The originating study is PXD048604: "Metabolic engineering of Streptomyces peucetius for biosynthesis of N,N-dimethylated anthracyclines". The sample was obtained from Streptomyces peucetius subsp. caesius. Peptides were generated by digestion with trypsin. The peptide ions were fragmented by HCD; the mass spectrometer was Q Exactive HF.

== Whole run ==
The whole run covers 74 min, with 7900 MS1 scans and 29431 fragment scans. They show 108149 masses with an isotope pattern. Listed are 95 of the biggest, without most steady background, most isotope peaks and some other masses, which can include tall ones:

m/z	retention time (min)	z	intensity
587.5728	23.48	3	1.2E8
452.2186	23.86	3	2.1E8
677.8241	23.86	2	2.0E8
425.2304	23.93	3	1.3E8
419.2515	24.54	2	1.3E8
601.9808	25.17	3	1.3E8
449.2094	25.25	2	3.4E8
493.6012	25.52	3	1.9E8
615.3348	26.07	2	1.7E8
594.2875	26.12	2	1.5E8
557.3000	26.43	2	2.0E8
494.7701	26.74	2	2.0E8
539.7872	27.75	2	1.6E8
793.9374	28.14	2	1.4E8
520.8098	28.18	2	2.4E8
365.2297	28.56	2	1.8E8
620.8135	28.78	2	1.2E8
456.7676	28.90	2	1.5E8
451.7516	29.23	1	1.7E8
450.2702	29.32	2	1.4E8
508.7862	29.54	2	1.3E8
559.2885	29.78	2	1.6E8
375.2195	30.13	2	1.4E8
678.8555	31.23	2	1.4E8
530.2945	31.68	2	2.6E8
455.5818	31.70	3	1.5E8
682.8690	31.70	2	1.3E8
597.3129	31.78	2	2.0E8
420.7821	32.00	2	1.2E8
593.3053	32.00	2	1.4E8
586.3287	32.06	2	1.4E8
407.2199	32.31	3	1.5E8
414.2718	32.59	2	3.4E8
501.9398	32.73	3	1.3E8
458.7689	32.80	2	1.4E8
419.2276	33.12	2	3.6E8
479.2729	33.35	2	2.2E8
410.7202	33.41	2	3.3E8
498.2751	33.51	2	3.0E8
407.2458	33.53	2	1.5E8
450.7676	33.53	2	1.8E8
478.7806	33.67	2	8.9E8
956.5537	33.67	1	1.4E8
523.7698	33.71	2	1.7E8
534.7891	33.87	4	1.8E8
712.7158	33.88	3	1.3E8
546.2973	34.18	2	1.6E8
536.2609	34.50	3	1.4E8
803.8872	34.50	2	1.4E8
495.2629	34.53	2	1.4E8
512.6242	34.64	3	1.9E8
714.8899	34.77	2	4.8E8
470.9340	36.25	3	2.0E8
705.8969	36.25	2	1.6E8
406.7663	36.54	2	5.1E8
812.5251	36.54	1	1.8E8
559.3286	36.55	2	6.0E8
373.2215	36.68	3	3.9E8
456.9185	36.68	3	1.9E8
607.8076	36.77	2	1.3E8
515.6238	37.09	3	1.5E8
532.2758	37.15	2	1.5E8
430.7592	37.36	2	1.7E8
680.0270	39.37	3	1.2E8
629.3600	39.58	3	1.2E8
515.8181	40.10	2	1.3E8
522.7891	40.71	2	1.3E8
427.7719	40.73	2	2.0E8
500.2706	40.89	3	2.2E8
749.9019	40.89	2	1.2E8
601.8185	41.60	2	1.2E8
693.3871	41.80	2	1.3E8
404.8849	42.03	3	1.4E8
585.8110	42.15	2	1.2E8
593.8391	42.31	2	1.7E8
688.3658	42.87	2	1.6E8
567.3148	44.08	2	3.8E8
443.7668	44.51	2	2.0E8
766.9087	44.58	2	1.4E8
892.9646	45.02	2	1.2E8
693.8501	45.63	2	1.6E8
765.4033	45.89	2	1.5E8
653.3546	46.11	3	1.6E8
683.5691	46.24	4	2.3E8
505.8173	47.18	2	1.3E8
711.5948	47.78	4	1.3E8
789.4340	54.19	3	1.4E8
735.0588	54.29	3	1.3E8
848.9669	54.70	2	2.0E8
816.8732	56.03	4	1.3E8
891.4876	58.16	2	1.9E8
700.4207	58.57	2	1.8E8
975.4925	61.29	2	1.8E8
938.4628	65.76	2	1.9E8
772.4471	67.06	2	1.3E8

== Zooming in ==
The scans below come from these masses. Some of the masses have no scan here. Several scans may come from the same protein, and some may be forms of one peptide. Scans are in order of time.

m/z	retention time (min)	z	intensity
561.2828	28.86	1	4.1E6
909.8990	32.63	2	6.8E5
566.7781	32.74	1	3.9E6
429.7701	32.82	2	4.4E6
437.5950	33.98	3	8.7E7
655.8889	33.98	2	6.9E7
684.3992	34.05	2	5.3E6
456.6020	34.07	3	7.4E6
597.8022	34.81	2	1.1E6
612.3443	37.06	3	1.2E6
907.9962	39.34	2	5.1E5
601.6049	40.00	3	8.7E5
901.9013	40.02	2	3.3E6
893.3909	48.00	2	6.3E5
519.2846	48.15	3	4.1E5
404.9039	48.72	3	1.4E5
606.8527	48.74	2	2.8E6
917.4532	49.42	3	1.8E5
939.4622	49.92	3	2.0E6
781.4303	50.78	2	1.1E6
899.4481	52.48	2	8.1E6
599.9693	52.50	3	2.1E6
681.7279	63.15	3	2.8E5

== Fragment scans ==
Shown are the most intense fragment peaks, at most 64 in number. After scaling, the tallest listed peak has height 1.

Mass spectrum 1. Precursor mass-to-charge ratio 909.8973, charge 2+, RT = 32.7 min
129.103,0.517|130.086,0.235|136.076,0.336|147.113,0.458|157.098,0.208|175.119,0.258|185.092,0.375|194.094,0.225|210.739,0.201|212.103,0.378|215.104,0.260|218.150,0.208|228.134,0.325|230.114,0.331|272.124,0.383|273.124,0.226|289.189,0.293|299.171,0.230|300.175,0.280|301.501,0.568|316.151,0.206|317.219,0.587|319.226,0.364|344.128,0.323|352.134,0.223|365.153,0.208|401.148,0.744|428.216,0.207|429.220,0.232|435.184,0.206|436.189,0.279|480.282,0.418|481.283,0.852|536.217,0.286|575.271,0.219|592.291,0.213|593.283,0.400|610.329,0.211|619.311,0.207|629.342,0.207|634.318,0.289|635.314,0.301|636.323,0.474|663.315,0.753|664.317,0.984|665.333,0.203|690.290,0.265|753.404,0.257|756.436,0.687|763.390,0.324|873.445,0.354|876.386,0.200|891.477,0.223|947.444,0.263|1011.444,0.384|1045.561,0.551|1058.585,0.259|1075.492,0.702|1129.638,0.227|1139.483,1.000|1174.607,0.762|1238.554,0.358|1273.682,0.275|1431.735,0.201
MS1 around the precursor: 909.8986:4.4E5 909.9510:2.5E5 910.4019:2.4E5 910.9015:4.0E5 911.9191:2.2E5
Plausible peptides:
1. QTMGYVGAASVDEM[Oxidation]ESK (strong)
Fragment matches: 147.113 y1, 1011.444 y9, 1139.483 y11, 1238.554 y12, 230.114 b2, 129.103 y1-18, 130.086 y1-17, 575.271 y5-64, 690.290 y6-64, 1075.492 y11-64, 212.103 b2-18, 344.128 b3-17, 401.148 b4-17, 136.076 immonium Y

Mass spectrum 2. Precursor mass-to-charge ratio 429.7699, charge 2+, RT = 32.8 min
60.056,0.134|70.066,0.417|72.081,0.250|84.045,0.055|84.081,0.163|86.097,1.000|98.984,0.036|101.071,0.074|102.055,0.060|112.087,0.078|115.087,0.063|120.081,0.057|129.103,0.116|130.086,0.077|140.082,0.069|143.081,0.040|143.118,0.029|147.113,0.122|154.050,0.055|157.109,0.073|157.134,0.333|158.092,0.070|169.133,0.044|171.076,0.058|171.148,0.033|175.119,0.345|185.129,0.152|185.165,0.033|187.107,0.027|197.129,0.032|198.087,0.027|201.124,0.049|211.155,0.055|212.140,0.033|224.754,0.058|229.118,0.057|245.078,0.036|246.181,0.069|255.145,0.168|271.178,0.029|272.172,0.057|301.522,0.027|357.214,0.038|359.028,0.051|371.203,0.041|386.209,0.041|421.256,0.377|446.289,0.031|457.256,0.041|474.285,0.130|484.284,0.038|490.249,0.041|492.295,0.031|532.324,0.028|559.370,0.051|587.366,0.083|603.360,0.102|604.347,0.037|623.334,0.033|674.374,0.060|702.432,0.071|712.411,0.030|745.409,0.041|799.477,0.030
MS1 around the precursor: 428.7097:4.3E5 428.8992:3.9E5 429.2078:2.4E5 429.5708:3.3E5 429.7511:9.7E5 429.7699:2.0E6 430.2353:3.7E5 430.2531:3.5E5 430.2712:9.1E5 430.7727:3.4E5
Plausible peptides:
1. RVAFLPR (very strong)
Source protein: Purine nucleoside phosphorylase (OGH68_15030, A0ABY6IA96)
Fragment matches: 175.119 y1, 272.172 y2, 532.324 y4, 603.360 y5, 702.432 y6, 474.285 b4, 587.366 b5, 157.109 y1-18, 158.092 y1-17, 255.145 y2-17, 457.256 b4-17, 446.289 a4, 559.370 a5, 421.256 parent-17^2, 70.066 immonium P, 72.081 immonium V, 86.097 immonium L/I, 112.087 immonium R-17, 120.081 immonium F

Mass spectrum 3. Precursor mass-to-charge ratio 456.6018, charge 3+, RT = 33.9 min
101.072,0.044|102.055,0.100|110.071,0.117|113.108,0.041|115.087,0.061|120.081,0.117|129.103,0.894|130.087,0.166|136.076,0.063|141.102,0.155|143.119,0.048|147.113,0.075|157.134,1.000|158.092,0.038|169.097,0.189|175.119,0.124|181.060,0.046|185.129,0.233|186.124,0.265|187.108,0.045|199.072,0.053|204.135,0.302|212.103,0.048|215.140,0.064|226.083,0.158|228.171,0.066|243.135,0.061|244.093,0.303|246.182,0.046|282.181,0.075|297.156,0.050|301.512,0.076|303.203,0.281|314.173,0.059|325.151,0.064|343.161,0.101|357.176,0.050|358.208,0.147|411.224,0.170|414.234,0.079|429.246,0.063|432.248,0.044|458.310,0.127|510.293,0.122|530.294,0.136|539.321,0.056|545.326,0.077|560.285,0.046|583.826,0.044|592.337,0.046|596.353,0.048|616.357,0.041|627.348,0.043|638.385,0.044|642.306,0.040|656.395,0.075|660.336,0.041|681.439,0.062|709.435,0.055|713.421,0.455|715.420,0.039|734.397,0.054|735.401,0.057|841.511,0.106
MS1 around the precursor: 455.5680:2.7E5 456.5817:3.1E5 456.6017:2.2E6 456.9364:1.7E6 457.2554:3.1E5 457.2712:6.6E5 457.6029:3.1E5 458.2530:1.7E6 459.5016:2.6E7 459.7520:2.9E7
Plausible peptides:
1. ALENVKPALE[Carbamidomethyl]VK (weak)
2. ALENVKPALEVK[Carbamidomethyl] (very weak)
Positional isomers that this scan does not fully resolve.
Fragment matches, assuming the first: 147.113 y1, 246.182 y2, 432.248 y3, 545.326 y4, 616.357 y5, 713.421 y6, 841.511 y7, 592.337 y10^2, 185.129 b2, 314.173 b3, 129.103 y1-18, 130.087 y1-17, 228.171 y2-18, 414.234 y3-18, 583.826 y10-17^2, 735.401 b7-17, 157.134 a2, 282.181 int(PAL), 325.151 int(ENV-18), 343.161 int(ENV), 357.176 int(LEN), 102.055 immonium E

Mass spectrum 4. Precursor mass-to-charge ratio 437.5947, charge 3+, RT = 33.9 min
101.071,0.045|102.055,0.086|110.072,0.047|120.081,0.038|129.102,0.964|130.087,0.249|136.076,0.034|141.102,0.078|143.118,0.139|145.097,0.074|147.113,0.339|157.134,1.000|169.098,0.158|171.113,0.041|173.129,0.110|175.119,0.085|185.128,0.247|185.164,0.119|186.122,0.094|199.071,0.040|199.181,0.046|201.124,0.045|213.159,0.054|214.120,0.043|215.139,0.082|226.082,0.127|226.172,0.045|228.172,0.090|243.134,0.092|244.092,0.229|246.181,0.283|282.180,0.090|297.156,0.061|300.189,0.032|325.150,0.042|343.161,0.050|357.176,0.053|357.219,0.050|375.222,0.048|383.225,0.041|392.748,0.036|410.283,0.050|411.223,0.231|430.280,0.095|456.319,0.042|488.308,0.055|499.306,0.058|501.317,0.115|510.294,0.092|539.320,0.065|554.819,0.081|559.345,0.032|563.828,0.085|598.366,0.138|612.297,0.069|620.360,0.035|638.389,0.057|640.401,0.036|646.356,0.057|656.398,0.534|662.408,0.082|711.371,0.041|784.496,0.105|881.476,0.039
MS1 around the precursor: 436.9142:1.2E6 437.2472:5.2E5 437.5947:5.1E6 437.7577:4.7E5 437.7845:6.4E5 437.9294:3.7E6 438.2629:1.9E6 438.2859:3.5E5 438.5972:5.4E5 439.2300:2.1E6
Plausible peptides:
1. ALENVKPALEVK (very strong)
Fragment matches: 147.113 y1, 246.181 y2, 375.222 y3, 488.308 y4, 559.345 y5, 656.398 y6, 784.496 y7, 392.748 y7^2, 499.306 y9^2, 563.828 y10^2, 185.128 b2, 129.102 y1-18, 130.087 y1-17, 228.172 y2-18, 638.389 y6-18, 554.819 y10-18^2, 157.134 a2, 141.102 int(PA-28), 169.098 int(PA), 186.122 int(NV-28), 214.120 int(NV), 215.139 int(LE-28), 226.082 int(EN-18), 243.134 int(LE), 244.092 int(EN), 282.180 int(PAL), 325.150 int(ENV-18), 343.161 int(ENV), 357.176 int(LEN), 411.223 int(PALE), 510.294 int(PALEV), 102.055 immonium E

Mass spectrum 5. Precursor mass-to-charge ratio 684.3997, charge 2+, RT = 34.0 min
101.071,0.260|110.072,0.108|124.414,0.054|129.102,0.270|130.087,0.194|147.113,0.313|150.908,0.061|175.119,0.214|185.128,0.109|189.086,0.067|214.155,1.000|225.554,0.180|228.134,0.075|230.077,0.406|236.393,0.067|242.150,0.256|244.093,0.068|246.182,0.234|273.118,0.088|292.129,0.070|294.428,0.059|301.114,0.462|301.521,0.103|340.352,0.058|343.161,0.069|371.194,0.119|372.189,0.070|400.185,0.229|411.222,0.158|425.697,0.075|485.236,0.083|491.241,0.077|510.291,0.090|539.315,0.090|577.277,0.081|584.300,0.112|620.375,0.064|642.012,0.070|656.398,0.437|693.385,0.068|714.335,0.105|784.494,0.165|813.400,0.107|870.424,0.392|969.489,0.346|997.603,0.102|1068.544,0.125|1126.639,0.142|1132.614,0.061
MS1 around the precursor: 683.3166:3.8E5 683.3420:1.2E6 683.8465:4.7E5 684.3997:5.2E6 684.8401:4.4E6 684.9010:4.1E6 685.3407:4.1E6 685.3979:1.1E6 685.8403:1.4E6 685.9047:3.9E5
Against scan 4, this peptide measures about 57.02 Da heavier. Shared peaks include scan 4's y1, y2, y6 and y7. Moved by the same mass: that scan's b2 to 242.150.
Plausible peptides:
1. [Carbamidomethyl]-ALENVKPALEVK (strong)
Fragment matches: 147.113 y1, 246.182 y2, 656.398 y6, 784.494 y7, 997.603 y9, 1126.639 y10, 620.375 y11^2, 242.150 b2, 371.194 b3, 485.236 b4, 584.300 b5, 129.102 y1-18, 130.087 y1-17, 101.071 a1, 214.155 a2, 185.128 int(AL), 244.093 int(EN), 343.161 int(ENV), 411.222 int(PALE), 510.291 int(PALEV)

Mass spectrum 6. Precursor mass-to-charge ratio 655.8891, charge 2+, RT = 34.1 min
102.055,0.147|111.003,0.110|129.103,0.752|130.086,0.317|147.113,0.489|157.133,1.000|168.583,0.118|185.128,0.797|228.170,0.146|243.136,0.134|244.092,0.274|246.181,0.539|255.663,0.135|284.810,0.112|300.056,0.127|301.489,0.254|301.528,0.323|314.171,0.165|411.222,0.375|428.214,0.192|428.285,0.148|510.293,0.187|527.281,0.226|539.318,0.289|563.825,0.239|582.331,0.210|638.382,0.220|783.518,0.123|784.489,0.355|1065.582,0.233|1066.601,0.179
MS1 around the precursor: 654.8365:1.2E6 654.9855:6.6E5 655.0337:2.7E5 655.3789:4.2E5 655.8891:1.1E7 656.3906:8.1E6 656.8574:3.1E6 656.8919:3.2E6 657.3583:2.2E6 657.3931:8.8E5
Same neutral mass as scan 4, in a different charge state and at about the same time. Recurring here: scan 4's b2, y1, y2, y7 and y10^2.
Plausible peptides:
1. ALENVKPALEVK (very strong)
Fragment matches: 147.113 y1, 246.181 y2, 784.489 y7, 563.825 y10^2, 185.128 b2, 314.171 b3, 428.214 b4, 527.281 b5, 1065.582 b10, 129.103 y1-18, 130.086 y1-17, 228.170 y2-18, 638.382 y6-18, 157.133 a2, 243.136 int(LE), 244.092 int(EN), 411.222 int(PALE), 510.293 int(PALEV), 102.055 immonium E

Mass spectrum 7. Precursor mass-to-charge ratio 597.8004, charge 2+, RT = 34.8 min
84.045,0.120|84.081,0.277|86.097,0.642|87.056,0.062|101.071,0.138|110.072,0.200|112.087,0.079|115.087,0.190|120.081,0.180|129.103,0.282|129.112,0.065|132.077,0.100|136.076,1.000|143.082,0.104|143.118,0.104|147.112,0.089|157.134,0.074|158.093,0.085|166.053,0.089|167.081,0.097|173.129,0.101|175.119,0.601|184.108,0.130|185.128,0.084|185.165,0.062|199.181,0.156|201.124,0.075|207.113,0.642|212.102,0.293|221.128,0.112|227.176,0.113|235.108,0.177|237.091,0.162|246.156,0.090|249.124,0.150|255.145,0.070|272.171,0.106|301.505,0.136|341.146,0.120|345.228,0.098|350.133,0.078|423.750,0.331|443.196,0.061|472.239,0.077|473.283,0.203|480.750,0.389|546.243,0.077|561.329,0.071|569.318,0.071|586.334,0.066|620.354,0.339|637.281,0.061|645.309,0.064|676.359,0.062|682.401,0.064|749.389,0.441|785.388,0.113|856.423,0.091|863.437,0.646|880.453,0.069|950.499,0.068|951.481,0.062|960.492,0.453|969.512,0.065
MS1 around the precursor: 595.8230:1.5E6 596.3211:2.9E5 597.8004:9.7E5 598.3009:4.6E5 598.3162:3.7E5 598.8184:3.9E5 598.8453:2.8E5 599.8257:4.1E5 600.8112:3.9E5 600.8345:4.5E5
Plausible peptides:
1. AYPNEFQVAR (very strong)
Fragment matches: 175.119 y1, 246.156 y2, 345.228 y3, 473.283 y4, 620.354 y5, 749.389 y6, 863.437 y7, 960.492 y8, 480.750 y8^2, 235.108 b2, 158.093 y1-17, 472.239 y8-17^2, 207.113 a2, 184.108 int(PN-28), 212.102 int(PN), 341.146 int(PNE), 84.045 immonium E-18, 87.056 immonium N, 101.071 immonium Q, 112.087 immonium R-17, 120.081 immonium F, 129.112 immonium R, 136.076 immonium Y

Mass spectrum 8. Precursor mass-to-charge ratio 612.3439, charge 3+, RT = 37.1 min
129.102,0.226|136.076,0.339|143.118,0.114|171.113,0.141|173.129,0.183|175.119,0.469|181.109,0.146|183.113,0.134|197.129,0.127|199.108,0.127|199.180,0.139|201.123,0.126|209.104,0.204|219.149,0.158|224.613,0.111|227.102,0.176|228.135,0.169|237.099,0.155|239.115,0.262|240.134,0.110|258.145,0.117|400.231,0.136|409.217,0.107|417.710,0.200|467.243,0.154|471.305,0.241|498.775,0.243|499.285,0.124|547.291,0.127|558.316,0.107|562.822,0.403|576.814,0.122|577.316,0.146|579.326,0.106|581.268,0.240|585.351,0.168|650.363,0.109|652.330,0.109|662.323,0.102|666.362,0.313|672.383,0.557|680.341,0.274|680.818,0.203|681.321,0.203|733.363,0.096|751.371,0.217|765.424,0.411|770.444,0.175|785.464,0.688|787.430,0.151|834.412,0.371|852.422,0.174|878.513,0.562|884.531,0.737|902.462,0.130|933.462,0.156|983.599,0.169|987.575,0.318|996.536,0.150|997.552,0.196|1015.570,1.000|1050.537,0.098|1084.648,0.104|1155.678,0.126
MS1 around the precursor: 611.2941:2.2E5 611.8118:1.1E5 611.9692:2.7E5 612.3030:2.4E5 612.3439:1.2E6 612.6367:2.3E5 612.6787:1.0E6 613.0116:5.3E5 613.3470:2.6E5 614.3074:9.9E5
Plausible peptides:
1. HTVADGVATVVISNPAKR (very strong)
Fragment matches: 175.119 y1, 471.305 y4, 585.351 y5, 672.383 y6, 785.464 y7, 884.531 y8, 983.599 y9, 1084.648 y10, 1155.678 y11, 239.115 b2, 409.217 b4, 581.268 b6, 680.341 b7, 751.371 b8, 852.422 b9, 662.323 b7-18, 733.363 b8-18, 834.412 b9-18, 417.710 b9-18^2, 467.243 b10-18^2, 143.118 int(VA-28), 171.113 int(VA), 173.129 int(TV-28), 183.113 int(TV-18), 201.123 int(TV), 228.135 int(GVA)

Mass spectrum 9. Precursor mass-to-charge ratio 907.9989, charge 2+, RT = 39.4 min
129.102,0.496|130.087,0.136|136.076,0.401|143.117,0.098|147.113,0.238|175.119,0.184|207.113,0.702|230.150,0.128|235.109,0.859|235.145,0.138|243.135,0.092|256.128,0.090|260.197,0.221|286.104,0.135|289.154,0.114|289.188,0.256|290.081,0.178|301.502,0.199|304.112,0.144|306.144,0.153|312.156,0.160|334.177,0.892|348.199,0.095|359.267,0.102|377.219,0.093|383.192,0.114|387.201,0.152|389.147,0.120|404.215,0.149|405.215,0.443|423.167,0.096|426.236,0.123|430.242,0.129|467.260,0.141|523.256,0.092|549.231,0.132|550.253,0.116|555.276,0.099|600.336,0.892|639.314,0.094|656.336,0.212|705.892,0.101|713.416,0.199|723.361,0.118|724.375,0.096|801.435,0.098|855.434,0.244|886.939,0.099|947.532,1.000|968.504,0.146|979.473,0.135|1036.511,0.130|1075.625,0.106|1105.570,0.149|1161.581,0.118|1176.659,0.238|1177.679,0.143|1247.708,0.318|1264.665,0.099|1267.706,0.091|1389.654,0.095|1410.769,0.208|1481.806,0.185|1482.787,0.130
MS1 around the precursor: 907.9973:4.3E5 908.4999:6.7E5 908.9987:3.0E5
Plausible peptides:
1. SFVAYATKPHLPVDAAK (very strong)
Fragment matches: 147.113 y1, 289.188 y3, 404.215 y4, 600.336 y6, 713.416 y7, 947.532 y9, 1075.625 y10, 1247.708 y12, 1410.769 y13, 705.892 y13^2, 1481.806 y14, 235.109 b2, 334.177 b3, 405.215 b4, 639.314 b6, 129.102 y1-18, 130.087 y1-17, 387.201 b4-18, 207.113 a2, 377.219 a4, 230.150 int(TK), 306.144 int(AYA), 312.156 int(PVD), 383.192 int(PVDA), 136.076 immonium Y

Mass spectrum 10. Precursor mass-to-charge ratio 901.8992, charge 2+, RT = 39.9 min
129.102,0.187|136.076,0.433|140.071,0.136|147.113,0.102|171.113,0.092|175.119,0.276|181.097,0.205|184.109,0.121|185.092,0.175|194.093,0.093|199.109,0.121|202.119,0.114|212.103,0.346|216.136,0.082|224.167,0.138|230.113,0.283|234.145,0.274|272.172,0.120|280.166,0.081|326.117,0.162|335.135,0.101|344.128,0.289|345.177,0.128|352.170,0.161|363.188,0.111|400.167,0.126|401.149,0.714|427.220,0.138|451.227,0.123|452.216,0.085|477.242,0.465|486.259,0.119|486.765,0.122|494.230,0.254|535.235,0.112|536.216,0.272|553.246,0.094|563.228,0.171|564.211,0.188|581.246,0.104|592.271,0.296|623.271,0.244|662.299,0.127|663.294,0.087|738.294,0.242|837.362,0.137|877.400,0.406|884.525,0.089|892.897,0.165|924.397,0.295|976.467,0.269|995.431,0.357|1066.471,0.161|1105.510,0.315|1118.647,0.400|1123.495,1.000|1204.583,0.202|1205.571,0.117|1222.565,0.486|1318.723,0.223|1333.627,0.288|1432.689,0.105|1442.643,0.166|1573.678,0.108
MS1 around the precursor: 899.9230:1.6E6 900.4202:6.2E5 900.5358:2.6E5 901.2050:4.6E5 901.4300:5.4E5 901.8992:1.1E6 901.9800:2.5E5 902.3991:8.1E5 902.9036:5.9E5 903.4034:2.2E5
Compared with scan 1, this peptide measures about 16.00 Da lighter. Recurring here: that scan's b2 and y1. Moved by the same mass: scan 1's y9 to 995.431, y11 to 1123.495, y12 to 1222.565.
Plausible peptides:
1. QTMGYVGAASVDEMESK (very strong)
Fragment matches: 147.113 y1, 234.145 y2, 363.188 y3, 494.230 y4, 623.271 y5, 738.294 y6, 837.362 y7, 924.397 y8, 995.431 y9, 1066.471 y10, 1123.495 y11, 1222.565 y12, 1442.643 y14, 1573.678 y15, 230.113 b2, 581.246 b5, 129.102 y1-18, 216.136 y2-18, 345.177 y3-18, 553.246 y11-18^2, 212.103 b2-18, 344.128 b3-17, 400.167 b4-18, 401.149 b4-17, 563.228 b5-18, 564.211 b5-17, 662.299 b6-18, 202.119 a2, 892.897 parent-18^2, 136.076 immonium Y

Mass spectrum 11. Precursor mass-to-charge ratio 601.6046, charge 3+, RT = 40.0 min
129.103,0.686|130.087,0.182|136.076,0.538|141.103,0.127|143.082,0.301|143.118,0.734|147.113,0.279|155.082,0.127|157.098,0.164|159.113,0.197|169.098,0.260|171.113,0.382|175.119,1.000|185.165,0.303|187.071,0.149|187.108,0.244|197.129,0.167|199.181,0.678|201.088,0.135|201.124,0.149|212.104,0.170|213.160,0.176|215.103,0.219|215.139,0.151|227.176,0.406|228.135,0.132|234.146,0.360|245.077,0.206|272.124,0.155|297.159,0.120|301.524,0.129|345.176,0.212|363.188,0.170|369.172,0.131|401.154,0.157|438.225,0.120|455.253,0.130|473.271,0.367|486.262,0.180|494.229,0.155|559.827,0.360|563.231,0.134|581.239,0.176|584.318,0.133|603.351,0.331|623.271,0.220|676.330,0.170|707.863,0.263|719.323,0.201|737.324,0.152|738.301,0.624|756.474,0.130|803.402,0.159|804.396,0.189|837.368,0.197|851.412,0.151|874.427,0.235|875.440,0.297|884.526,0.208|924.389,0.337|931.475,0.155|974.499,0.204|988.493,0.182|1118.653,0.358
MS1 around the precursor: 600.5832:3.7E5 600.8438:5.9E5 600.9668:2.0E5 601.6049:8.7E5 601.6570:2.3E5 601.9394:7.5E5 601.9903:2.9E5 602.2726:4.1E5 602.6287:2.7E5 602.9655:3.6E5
The same neutral mass as scan 10, at another charge and at about the same time. Recurring here: scan 10's y1, y2, y3, y4, y5, y6, y7 and y8.
Plausible peptides:
1. QTMGYVGAASVDEMESK (very strong)
Fragment matches: 147.113 y1, 234.146 y2, 363.188 y3, 494.229 y4, 623.271 y5, 738.301 y6, 837.368 y7, 924.389 y8, 581.239 b5, 737.324 b7, 129.103 y1-18, 130.087 y1-17, 345.176 y3-18, 212.104 b2-18, 401.154 b4-17, 563.231 b5-18, 719.323 b7-18, 228.135 int(VGA), 136.076 immonium Y

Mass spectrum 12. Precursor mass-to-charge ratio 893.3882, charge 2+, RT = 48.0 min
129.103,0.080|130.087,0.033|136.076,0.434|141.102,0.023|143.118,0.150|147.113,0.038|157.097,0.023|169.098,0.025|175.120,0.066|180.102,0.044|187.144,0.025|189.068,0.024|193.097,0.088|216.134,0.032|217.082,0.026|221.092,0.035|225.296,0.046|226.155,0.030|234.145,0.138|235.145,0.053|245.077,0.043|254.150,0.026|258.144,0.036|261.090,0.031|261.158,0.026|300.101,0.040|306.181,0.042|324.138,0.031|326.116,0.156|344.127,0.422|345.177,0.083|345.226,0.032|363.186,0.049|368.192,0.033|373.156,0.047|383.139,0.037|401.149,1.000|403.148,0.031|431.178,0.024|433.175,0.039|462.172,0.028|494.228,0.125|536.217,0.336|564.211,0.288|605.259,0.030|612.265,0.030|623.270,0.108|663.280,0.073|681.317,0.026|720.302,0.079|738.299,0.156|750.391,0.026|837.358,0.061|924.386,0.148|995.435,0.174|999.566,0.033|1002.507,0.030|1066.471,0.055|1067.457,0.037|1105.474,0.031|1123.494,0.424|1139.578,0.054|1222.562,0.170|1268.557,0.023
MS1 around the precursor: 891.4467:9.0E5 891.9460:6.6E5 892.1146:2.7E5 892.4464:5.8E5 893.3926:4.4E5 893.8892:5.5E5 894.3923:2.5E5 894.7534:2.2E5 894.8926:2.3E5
Relative to scan 10, this peptide measures about 17.02 Da lighter. Recurring here: that scan's y4, y5, y6, y7, y9, y10, y11 and y12. Moved by the same mass: that scan's b5 to 564.211.
Plausible peptides:
1. [Gln->pyro-Glu]-QTMGYVGAASVDEMESK (very strong)
Fragment matches: 147.113 y1, 234.145 y2, 363.186 y3, 494.228 y4, 623.270 y5, 738.299 y6, 837.358 y7, 995.435 y9, 1066.471 y10, 1123.494 y11, 1222.562 y12, 344.127 b3, 401.149 b4, 564.211 b5, 663.280 b6, 720.302 b7, 129.103 y1-18, 130.087 y1-17, 216.134 y2-18, 345.177 y3-18, 605.259 y5-18, 1105.474 y11-18, 326.116 b3-18, 383.139 b4-18, 373.156 a4, 536.217 a5, 157.097 int(VG), 189.068 int(MG), 193.097 int(GY-28), 217.082 int(ES), 221.092 int(GY), 245.077 int(DE), 258.144 int(ASV), 261.090 int(EM), 431.178 int(SVDE), 136.076 immonium Y

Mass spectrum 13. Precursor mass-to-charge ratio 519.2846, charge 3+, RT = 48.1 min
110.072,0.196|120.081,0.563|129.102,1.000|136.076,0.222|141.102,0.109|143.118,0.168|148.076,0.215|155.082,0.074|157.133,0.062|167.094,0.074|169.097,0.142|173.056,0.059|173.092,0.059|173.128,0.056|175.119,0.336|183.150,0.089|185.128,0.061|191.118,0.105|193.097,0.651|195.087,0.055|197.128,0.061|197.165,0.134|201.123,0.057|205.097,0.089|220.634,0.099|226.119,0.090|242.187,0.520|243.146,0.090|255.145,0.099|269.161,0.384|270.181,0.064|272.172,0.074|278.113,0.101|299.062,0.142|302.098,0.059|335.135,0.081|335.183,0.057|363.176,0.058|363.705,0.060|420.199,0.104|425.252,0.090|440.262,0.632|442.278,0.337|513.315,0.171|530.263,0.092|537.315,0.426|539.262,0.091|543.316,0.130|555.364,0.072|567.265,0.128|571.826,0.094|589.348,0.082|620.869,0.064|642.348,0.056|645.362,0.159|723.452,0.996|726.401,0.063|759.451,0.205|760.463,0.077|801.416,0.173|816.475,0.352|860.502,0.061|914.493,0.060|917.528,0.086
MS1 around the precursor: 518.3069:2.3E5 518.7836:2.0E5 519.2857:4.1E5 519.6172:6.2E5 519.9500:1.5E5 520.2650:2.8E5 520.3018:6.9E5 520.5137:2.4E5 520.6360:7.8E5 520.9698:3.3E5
Plausible peptides: no confident match

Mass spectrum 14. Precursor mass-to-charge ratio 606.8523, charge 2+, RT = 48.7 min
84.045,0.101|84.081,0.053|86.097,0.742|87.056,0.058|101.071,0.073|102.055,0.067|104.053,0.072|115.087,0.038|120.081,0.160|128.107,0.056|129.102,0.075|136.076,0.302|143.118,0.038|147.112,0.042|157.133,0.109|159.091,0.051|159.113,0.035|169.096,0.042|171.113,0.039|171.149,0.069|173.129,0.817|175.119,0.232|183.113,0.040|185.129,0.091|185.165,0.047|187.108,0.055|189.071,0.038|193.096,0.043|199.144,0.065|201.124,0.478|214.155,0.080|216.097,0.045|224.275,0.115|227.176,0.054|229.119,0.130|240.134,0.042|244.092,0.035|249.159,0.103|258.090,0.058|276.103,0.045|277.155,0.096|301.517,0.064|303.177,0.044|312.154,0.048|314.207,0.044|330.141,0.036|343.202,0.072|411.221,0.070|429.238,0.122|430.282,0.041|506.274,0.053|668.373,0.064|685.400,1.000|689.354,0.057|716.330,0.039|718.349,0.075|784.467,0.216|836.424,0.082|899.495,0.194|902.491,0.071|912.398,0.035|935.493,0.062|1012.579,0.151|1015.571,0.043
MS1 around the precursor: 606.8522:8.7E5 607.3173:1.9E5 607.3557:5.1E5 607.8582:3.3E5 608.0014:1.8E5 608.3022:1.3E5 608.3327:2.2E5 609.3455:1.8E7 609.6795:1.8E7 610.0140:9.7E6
Plausible peptides:
1. SILDVPATLQR (very strong)
Source protein: Pseudouridine-5'-phosphate glycosidase (psuG, A0ABY6I6C5)
Fragment matches: 175.119 y1, 303.177 y2, 685.400 y6, 343.202 y6^2, 784.467 y7, 899.495 y8, 1012.579 y9, 201.124 b2, 314.207 b3, 429.238 b4, 668.373 y6-17, 183.113 b2-18, 411.221 b4-18, 173.129 a2, 169.096 int(PA), 227.176 int(IL), 229.119 int(LD), 312.154 int(DVP), 84.045 immonium Q-17, 86.097 immonium L/I, 101.071 immonium Q

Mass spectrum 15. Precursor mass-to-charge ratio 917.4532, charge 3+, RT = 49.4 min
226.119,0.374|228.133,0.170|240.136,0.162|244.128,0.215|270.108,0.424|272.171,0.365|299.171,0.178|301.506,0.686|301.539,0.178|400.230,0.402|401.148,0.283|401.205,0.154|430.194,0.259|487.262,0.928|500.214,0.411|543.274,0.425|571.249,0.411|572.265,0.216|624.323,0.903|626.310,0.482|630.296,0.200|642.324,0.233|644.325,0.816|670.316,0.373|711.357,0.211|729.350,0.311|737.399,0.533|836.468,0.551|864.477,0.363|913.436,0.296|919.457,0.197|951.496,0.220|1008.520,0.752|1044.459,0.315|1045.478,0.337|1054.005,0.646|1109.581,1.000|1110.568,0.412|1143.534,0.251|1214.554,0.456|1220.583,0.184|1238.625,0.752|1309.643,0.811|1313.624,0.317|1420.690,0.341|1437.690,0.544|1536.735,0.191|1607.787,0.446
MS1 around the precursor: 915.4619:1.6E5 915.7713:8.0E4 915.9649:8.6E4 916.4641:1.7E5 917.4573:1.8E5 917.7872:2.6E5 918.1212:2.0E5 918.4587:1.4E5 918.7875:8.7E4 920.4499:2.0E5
Plausible peptides:
1. DKGELTPGDMVAVQAETGDVLHSGAPR (very strong)
Fragment matches: 272.171 y2, 400.230 y4, 487.262 y5, 624.323 y6, 737.399 y7, 836.468 y8, 951.496 y9, 1008.520 y10, 1109.581 y11, 1238.625 y12, 1309.643 y13, 1437.690 y14, 1607.787 y16, 919.457 y18^2, 1054.005 y21^2, 244.128 b2, 430.194 b4, 543.274 b5, 644.325 b6, 913.436 b9, 1044.459 b10, 1143.534 b11, 572.265 b11^2, 1214.554 b12, 1313.624 b13, 1220.583 y12-18, 1420.690 y14-17, 226.119 b2-18, 626.310 b6-18, 228.133 int(VQ), 270.108 int(PGD), 299.171 int(AVQ), 401.148 int(PGDM), 401.205 int(GELT), 500.214 int(PGDMV), 571.249 int(PGDMVA)

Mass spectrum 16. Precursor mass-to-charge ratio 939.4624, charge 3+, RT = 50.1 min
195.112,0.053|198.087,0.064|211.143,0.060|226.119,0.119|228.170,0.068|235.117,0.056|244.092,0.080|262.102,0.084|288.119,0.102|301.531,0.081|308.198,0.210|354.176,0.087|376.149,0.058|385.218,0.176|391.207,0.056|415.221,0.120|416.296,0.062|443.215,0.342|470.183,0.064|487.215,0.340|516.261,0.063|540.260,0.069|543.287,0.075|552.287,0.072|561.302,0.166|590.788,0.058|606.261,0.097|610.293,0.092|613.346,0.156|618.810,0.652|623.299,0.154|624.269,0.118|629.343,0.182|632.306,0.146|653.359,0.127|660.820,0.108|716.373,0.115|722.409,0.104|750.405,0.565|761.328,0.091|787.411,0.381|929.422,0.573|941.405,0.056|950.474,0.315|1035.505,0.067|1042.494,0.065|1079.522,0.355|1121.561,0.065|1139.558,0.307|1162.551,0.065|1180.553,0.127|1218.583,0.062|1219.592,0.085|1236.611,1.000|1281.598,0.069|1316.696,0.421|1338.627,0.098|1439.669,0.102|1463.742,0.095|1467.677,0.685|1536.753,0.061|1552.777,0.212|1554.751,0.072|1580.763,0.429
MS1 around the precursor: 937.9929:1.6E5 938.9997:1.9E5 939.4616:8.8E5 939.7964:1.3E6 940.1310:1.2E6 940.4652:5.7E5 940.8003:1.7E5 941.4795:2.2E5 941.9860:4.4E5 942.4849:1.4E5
Plausible peptides:
1. RIDMLSAYETTGELPPIPAHHPQQD (very strong)
Fragment matches: 262.102 y2, 487.215 y4, 624.269 y5, 761.328 y6, 929.422 y8, 1042.494 y9, 1139.558 y10, 1236.611 y11, 618.810 y11^2, 385.218 b3, 516.261 b4, 629.343 b5, 716.373 b6, 787.411 b7, 950.474 b8, 1079.522 b9, 540.260 b9^2, 1180.553 b10, 590.788 b10^2, 1281.598 b11, 1338.627 b12, 1467.677 b13, 1580.763 b14, 244.092 y2-18, 470.183 y4-17, 606.261 y5-18, 1121.561 y10-18, 1218.583 y11-18, 1219.592 y11-17, 610.293 y11-17^2, 1162.551 b10-18, 632.306 b11-18^2, 660.820 b12-18^2, 195.112 int(PP), 211.143 int(LP), 226.119 int(PQ), 235.117 int(HP), 288.119 int(TGE), 308.198 int(LPP), 354.176 int(PQQ), 443.215 int(PAHH), 613.346 int(PPIPAH)

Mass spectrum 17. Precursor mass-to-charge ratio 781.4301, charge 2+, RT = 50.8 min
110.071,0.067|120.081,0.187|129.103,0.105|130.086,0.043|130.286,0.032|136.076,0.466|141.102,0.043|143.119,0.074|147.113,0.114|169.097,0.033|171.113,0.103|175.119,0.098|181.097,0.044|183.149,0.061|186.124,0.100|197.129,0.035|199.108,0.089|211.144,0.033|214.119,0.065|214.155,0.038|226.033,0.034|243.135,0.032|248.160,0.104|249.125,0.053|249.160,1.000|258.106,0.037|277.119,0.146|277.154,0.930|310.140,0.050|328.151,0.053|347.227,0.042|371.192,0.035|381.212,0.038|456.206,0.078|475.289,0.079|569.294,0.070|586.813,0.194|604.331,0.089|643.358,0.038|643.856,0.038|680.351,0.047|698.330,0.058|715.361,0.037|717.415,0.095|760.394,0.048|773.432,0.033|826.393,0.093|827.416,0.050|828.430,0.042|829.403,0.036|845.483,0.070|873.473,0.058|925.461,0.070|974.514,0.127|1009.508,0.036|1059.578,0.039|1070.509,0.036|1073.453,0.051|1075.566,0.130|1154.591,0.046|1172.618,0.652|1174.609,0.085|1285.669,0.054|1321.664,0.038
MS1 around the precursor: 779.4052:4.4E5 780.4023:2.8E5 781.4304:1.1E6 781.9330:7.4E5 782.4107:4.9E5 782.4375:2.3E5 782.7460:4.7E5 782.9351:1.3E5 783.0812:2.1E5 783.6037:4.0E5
Plausible peptides:
1. LYIPTEQLEQVTK (very strong)
Fragment matches: 147.113 y1, 248.160 y2, 347.227 y3, 475.289 y4, 604.331 y5, 717.415 y6, 845.483 y7, 974.514 y8, 1075.566 y9, 1172.618 y10, 586.813 y10^2, 643.358 y11^2, 277.154 b2, 129.103 y1-18, 130.086 y1-17, 249.160 a2, 171.113 int(PT-28), 181.097 int(PT-18), 183.149 int(IP-28), 199.108 int(PT), 211.144 int(IP), 243.135 int(LE), 310.140 int(PTE-18), 328.151 int(PTE), 371.192 int(EQL), 456.206 int(PTEQ), 569.294 int(PTEQL), 136.076 immonium Y, 643.856 y11^2 isotope

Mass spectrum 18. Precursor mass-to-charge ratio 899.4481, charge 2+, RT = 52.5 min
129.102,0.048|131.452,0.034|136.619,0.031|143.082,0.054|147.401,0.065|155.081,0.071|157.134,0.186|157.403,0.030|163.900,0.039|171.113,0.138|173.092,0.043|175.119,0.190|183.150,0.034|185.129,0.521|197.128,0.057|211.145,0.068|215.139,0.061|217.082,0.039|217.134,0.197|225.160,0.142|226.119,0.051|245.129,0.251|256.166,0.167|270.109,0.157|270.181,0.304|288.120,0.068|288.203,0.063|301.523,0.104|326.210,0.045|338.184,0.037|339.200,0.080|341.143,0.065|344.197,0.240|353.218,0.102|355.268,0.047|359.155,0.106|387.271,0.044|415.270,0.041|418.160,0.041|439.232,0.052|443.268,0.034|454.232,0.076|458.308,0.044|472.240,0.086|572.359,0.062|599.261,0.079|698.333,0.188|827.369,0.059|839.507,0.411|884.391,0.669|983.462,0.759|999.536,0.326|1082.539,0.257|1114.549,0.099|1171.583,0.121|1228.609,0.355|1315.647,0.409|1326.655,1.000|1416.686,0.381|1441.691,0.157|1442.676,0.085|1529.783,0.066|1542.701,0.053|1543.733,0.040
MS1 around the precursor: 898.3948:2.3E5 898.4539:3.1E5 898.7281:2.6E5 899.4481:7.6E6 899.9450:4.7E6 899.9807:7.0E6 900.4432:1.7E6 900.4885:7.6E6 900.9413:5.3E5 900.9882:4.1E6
Plausible peptides:
1. IAATDPFVVGEVC[Carbamidomethyl]TYR (very strong)
Fragment matches: 175.119 y1, 338.184 y2, 439.232 y3, 599.261 y4, 698.333 y5, 827.369 y6, 884.391 y7, 983.462 y8, 1082.539 y9, 1326.655 y11, 1441.691 y12, 1542.701 y13, 185.129 b2, 256.166 b3, 472.240 b5, 339.200 b4-18, 454.232 b5-18, 1442.676 b14-18, 157.134 a2, 143.082 int(AA), 155.081 int(AT-18), 173.092 int(AT), 217.082 int(TD), 217.134 int(PF-28), 245.129 int(PF), 270.109 int(ATD-18), 288.120 int(ATD), 344.197 int(PFV), 359.155 int(AATD), 443.268 int(PFVV)
Looks chimeric with: IGVLTSGGDC[Carbamidomethyl]PGLNAVIR, charge 2, m/z 899.98; its peaks: 171.113 b2, 270.181 b3, 288.203 y2, 387.271 y3, 458.308 y4, 839.507 y8, 999.536 y9, 1171.583 y11, 1228.609 y12, 1315.647 y13, 1416.686 y14, 1529.783 y15

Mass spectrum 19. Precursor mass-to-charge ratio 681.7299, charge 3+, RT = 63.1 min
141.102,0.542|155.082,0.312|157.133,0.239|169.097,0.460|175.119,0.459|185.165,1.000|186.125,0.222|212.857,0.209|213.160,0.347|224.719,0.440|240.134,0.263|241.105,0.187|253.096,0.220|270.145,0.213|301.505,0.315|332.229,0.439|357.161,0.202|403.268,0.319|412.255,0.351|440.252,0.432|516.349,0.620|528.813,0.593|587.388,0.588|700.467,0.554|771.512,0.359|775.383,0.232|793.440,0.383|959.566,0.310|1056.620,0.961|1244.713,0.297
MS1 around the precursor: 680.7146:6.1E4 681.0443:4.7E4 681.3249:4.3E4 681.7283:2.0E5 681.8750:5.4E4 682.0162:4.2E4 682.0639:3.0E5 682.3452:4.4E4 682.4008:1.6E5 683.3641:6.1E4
Plausible peptides:
1. VLPATGLFSTPGMALALAK[Carbamidomethyl]K (moderate)
2. VLPATGLFSTPGMALALAKK[Carbamidomethyl] (very weak)
Positional isomers that this scan does not fully resolve.
Fragment matches, assuming the first: 332.229 y2, 403.268 y3, 516.349 y4, 587.388 y5, 700.467 y6, 771.512 y7, 959.566 y9, 1056.620 y10, 528.813 y10^2, 1244.713 y12, 213.160 b2, 185.165 a2, 141.102 int(PA-28), 155.082 int(PG), 169.097 int(PA), 270.145 int(PAT), 357.161 int(PGMA), 440.252 int(PATGL)

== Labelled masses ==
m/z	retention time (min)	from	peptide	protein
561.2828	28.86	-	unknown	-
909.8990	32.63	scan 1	QTMGYVGAASVDEM[Oxidation]ESK	-
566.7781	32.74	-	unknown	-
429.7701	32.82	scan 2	RVAFLPR	Purine nucleoside phosphorylase (A0ABY6IA96)
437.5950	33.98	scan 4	ALENVKPALEVK	-
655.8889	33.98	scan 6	ALENVKPALEVK	-
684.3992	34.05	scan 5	[Carbamidomethyl]-ALENVKPALEVK	-
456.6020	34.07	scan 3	ALENVKPALE[Carbamidomethyl]VK (uncertain)	-
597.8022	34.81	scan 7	AYPNEFQVAR	-
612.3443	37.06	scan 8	HTVADGVATVVISNPAKR	-
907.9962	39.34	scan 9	SFVAYATKPHLPVDAAK	-
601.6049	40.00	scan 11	QTMGYVGAASVDEMESK	-
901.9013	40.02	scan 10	QTMGYVGAASVDEMESK	-
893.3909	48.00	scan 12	[Gln->pyro-Glu]-QTMGYVGAASVDEMESK	-
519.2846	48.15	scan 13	unknown	-
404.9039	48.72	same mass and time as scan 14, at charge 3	SILDVPATLQR	psuG
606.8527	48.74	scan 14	SILDVPATLQR	psuG
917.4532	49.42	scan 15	DKGELTPGDMVAVQAETGDVLHSGAPR	-
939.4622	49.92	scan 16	RIDMLSAYETTGELPPIPAHHPQQD	-
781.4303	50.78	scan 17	LYIPTEQLEQVTK	-
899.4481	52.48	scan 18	IAATDPFVVGEVC[Carbamidomethyl]TYR	-
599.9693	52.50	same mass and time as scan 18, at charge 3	IAATDPFVVGEVC[Carbamidomethyl]TYR	-
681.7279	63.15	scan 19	VLPATGLFSTPGMALALAK[Carbamidomethyl]K (uncertain)	-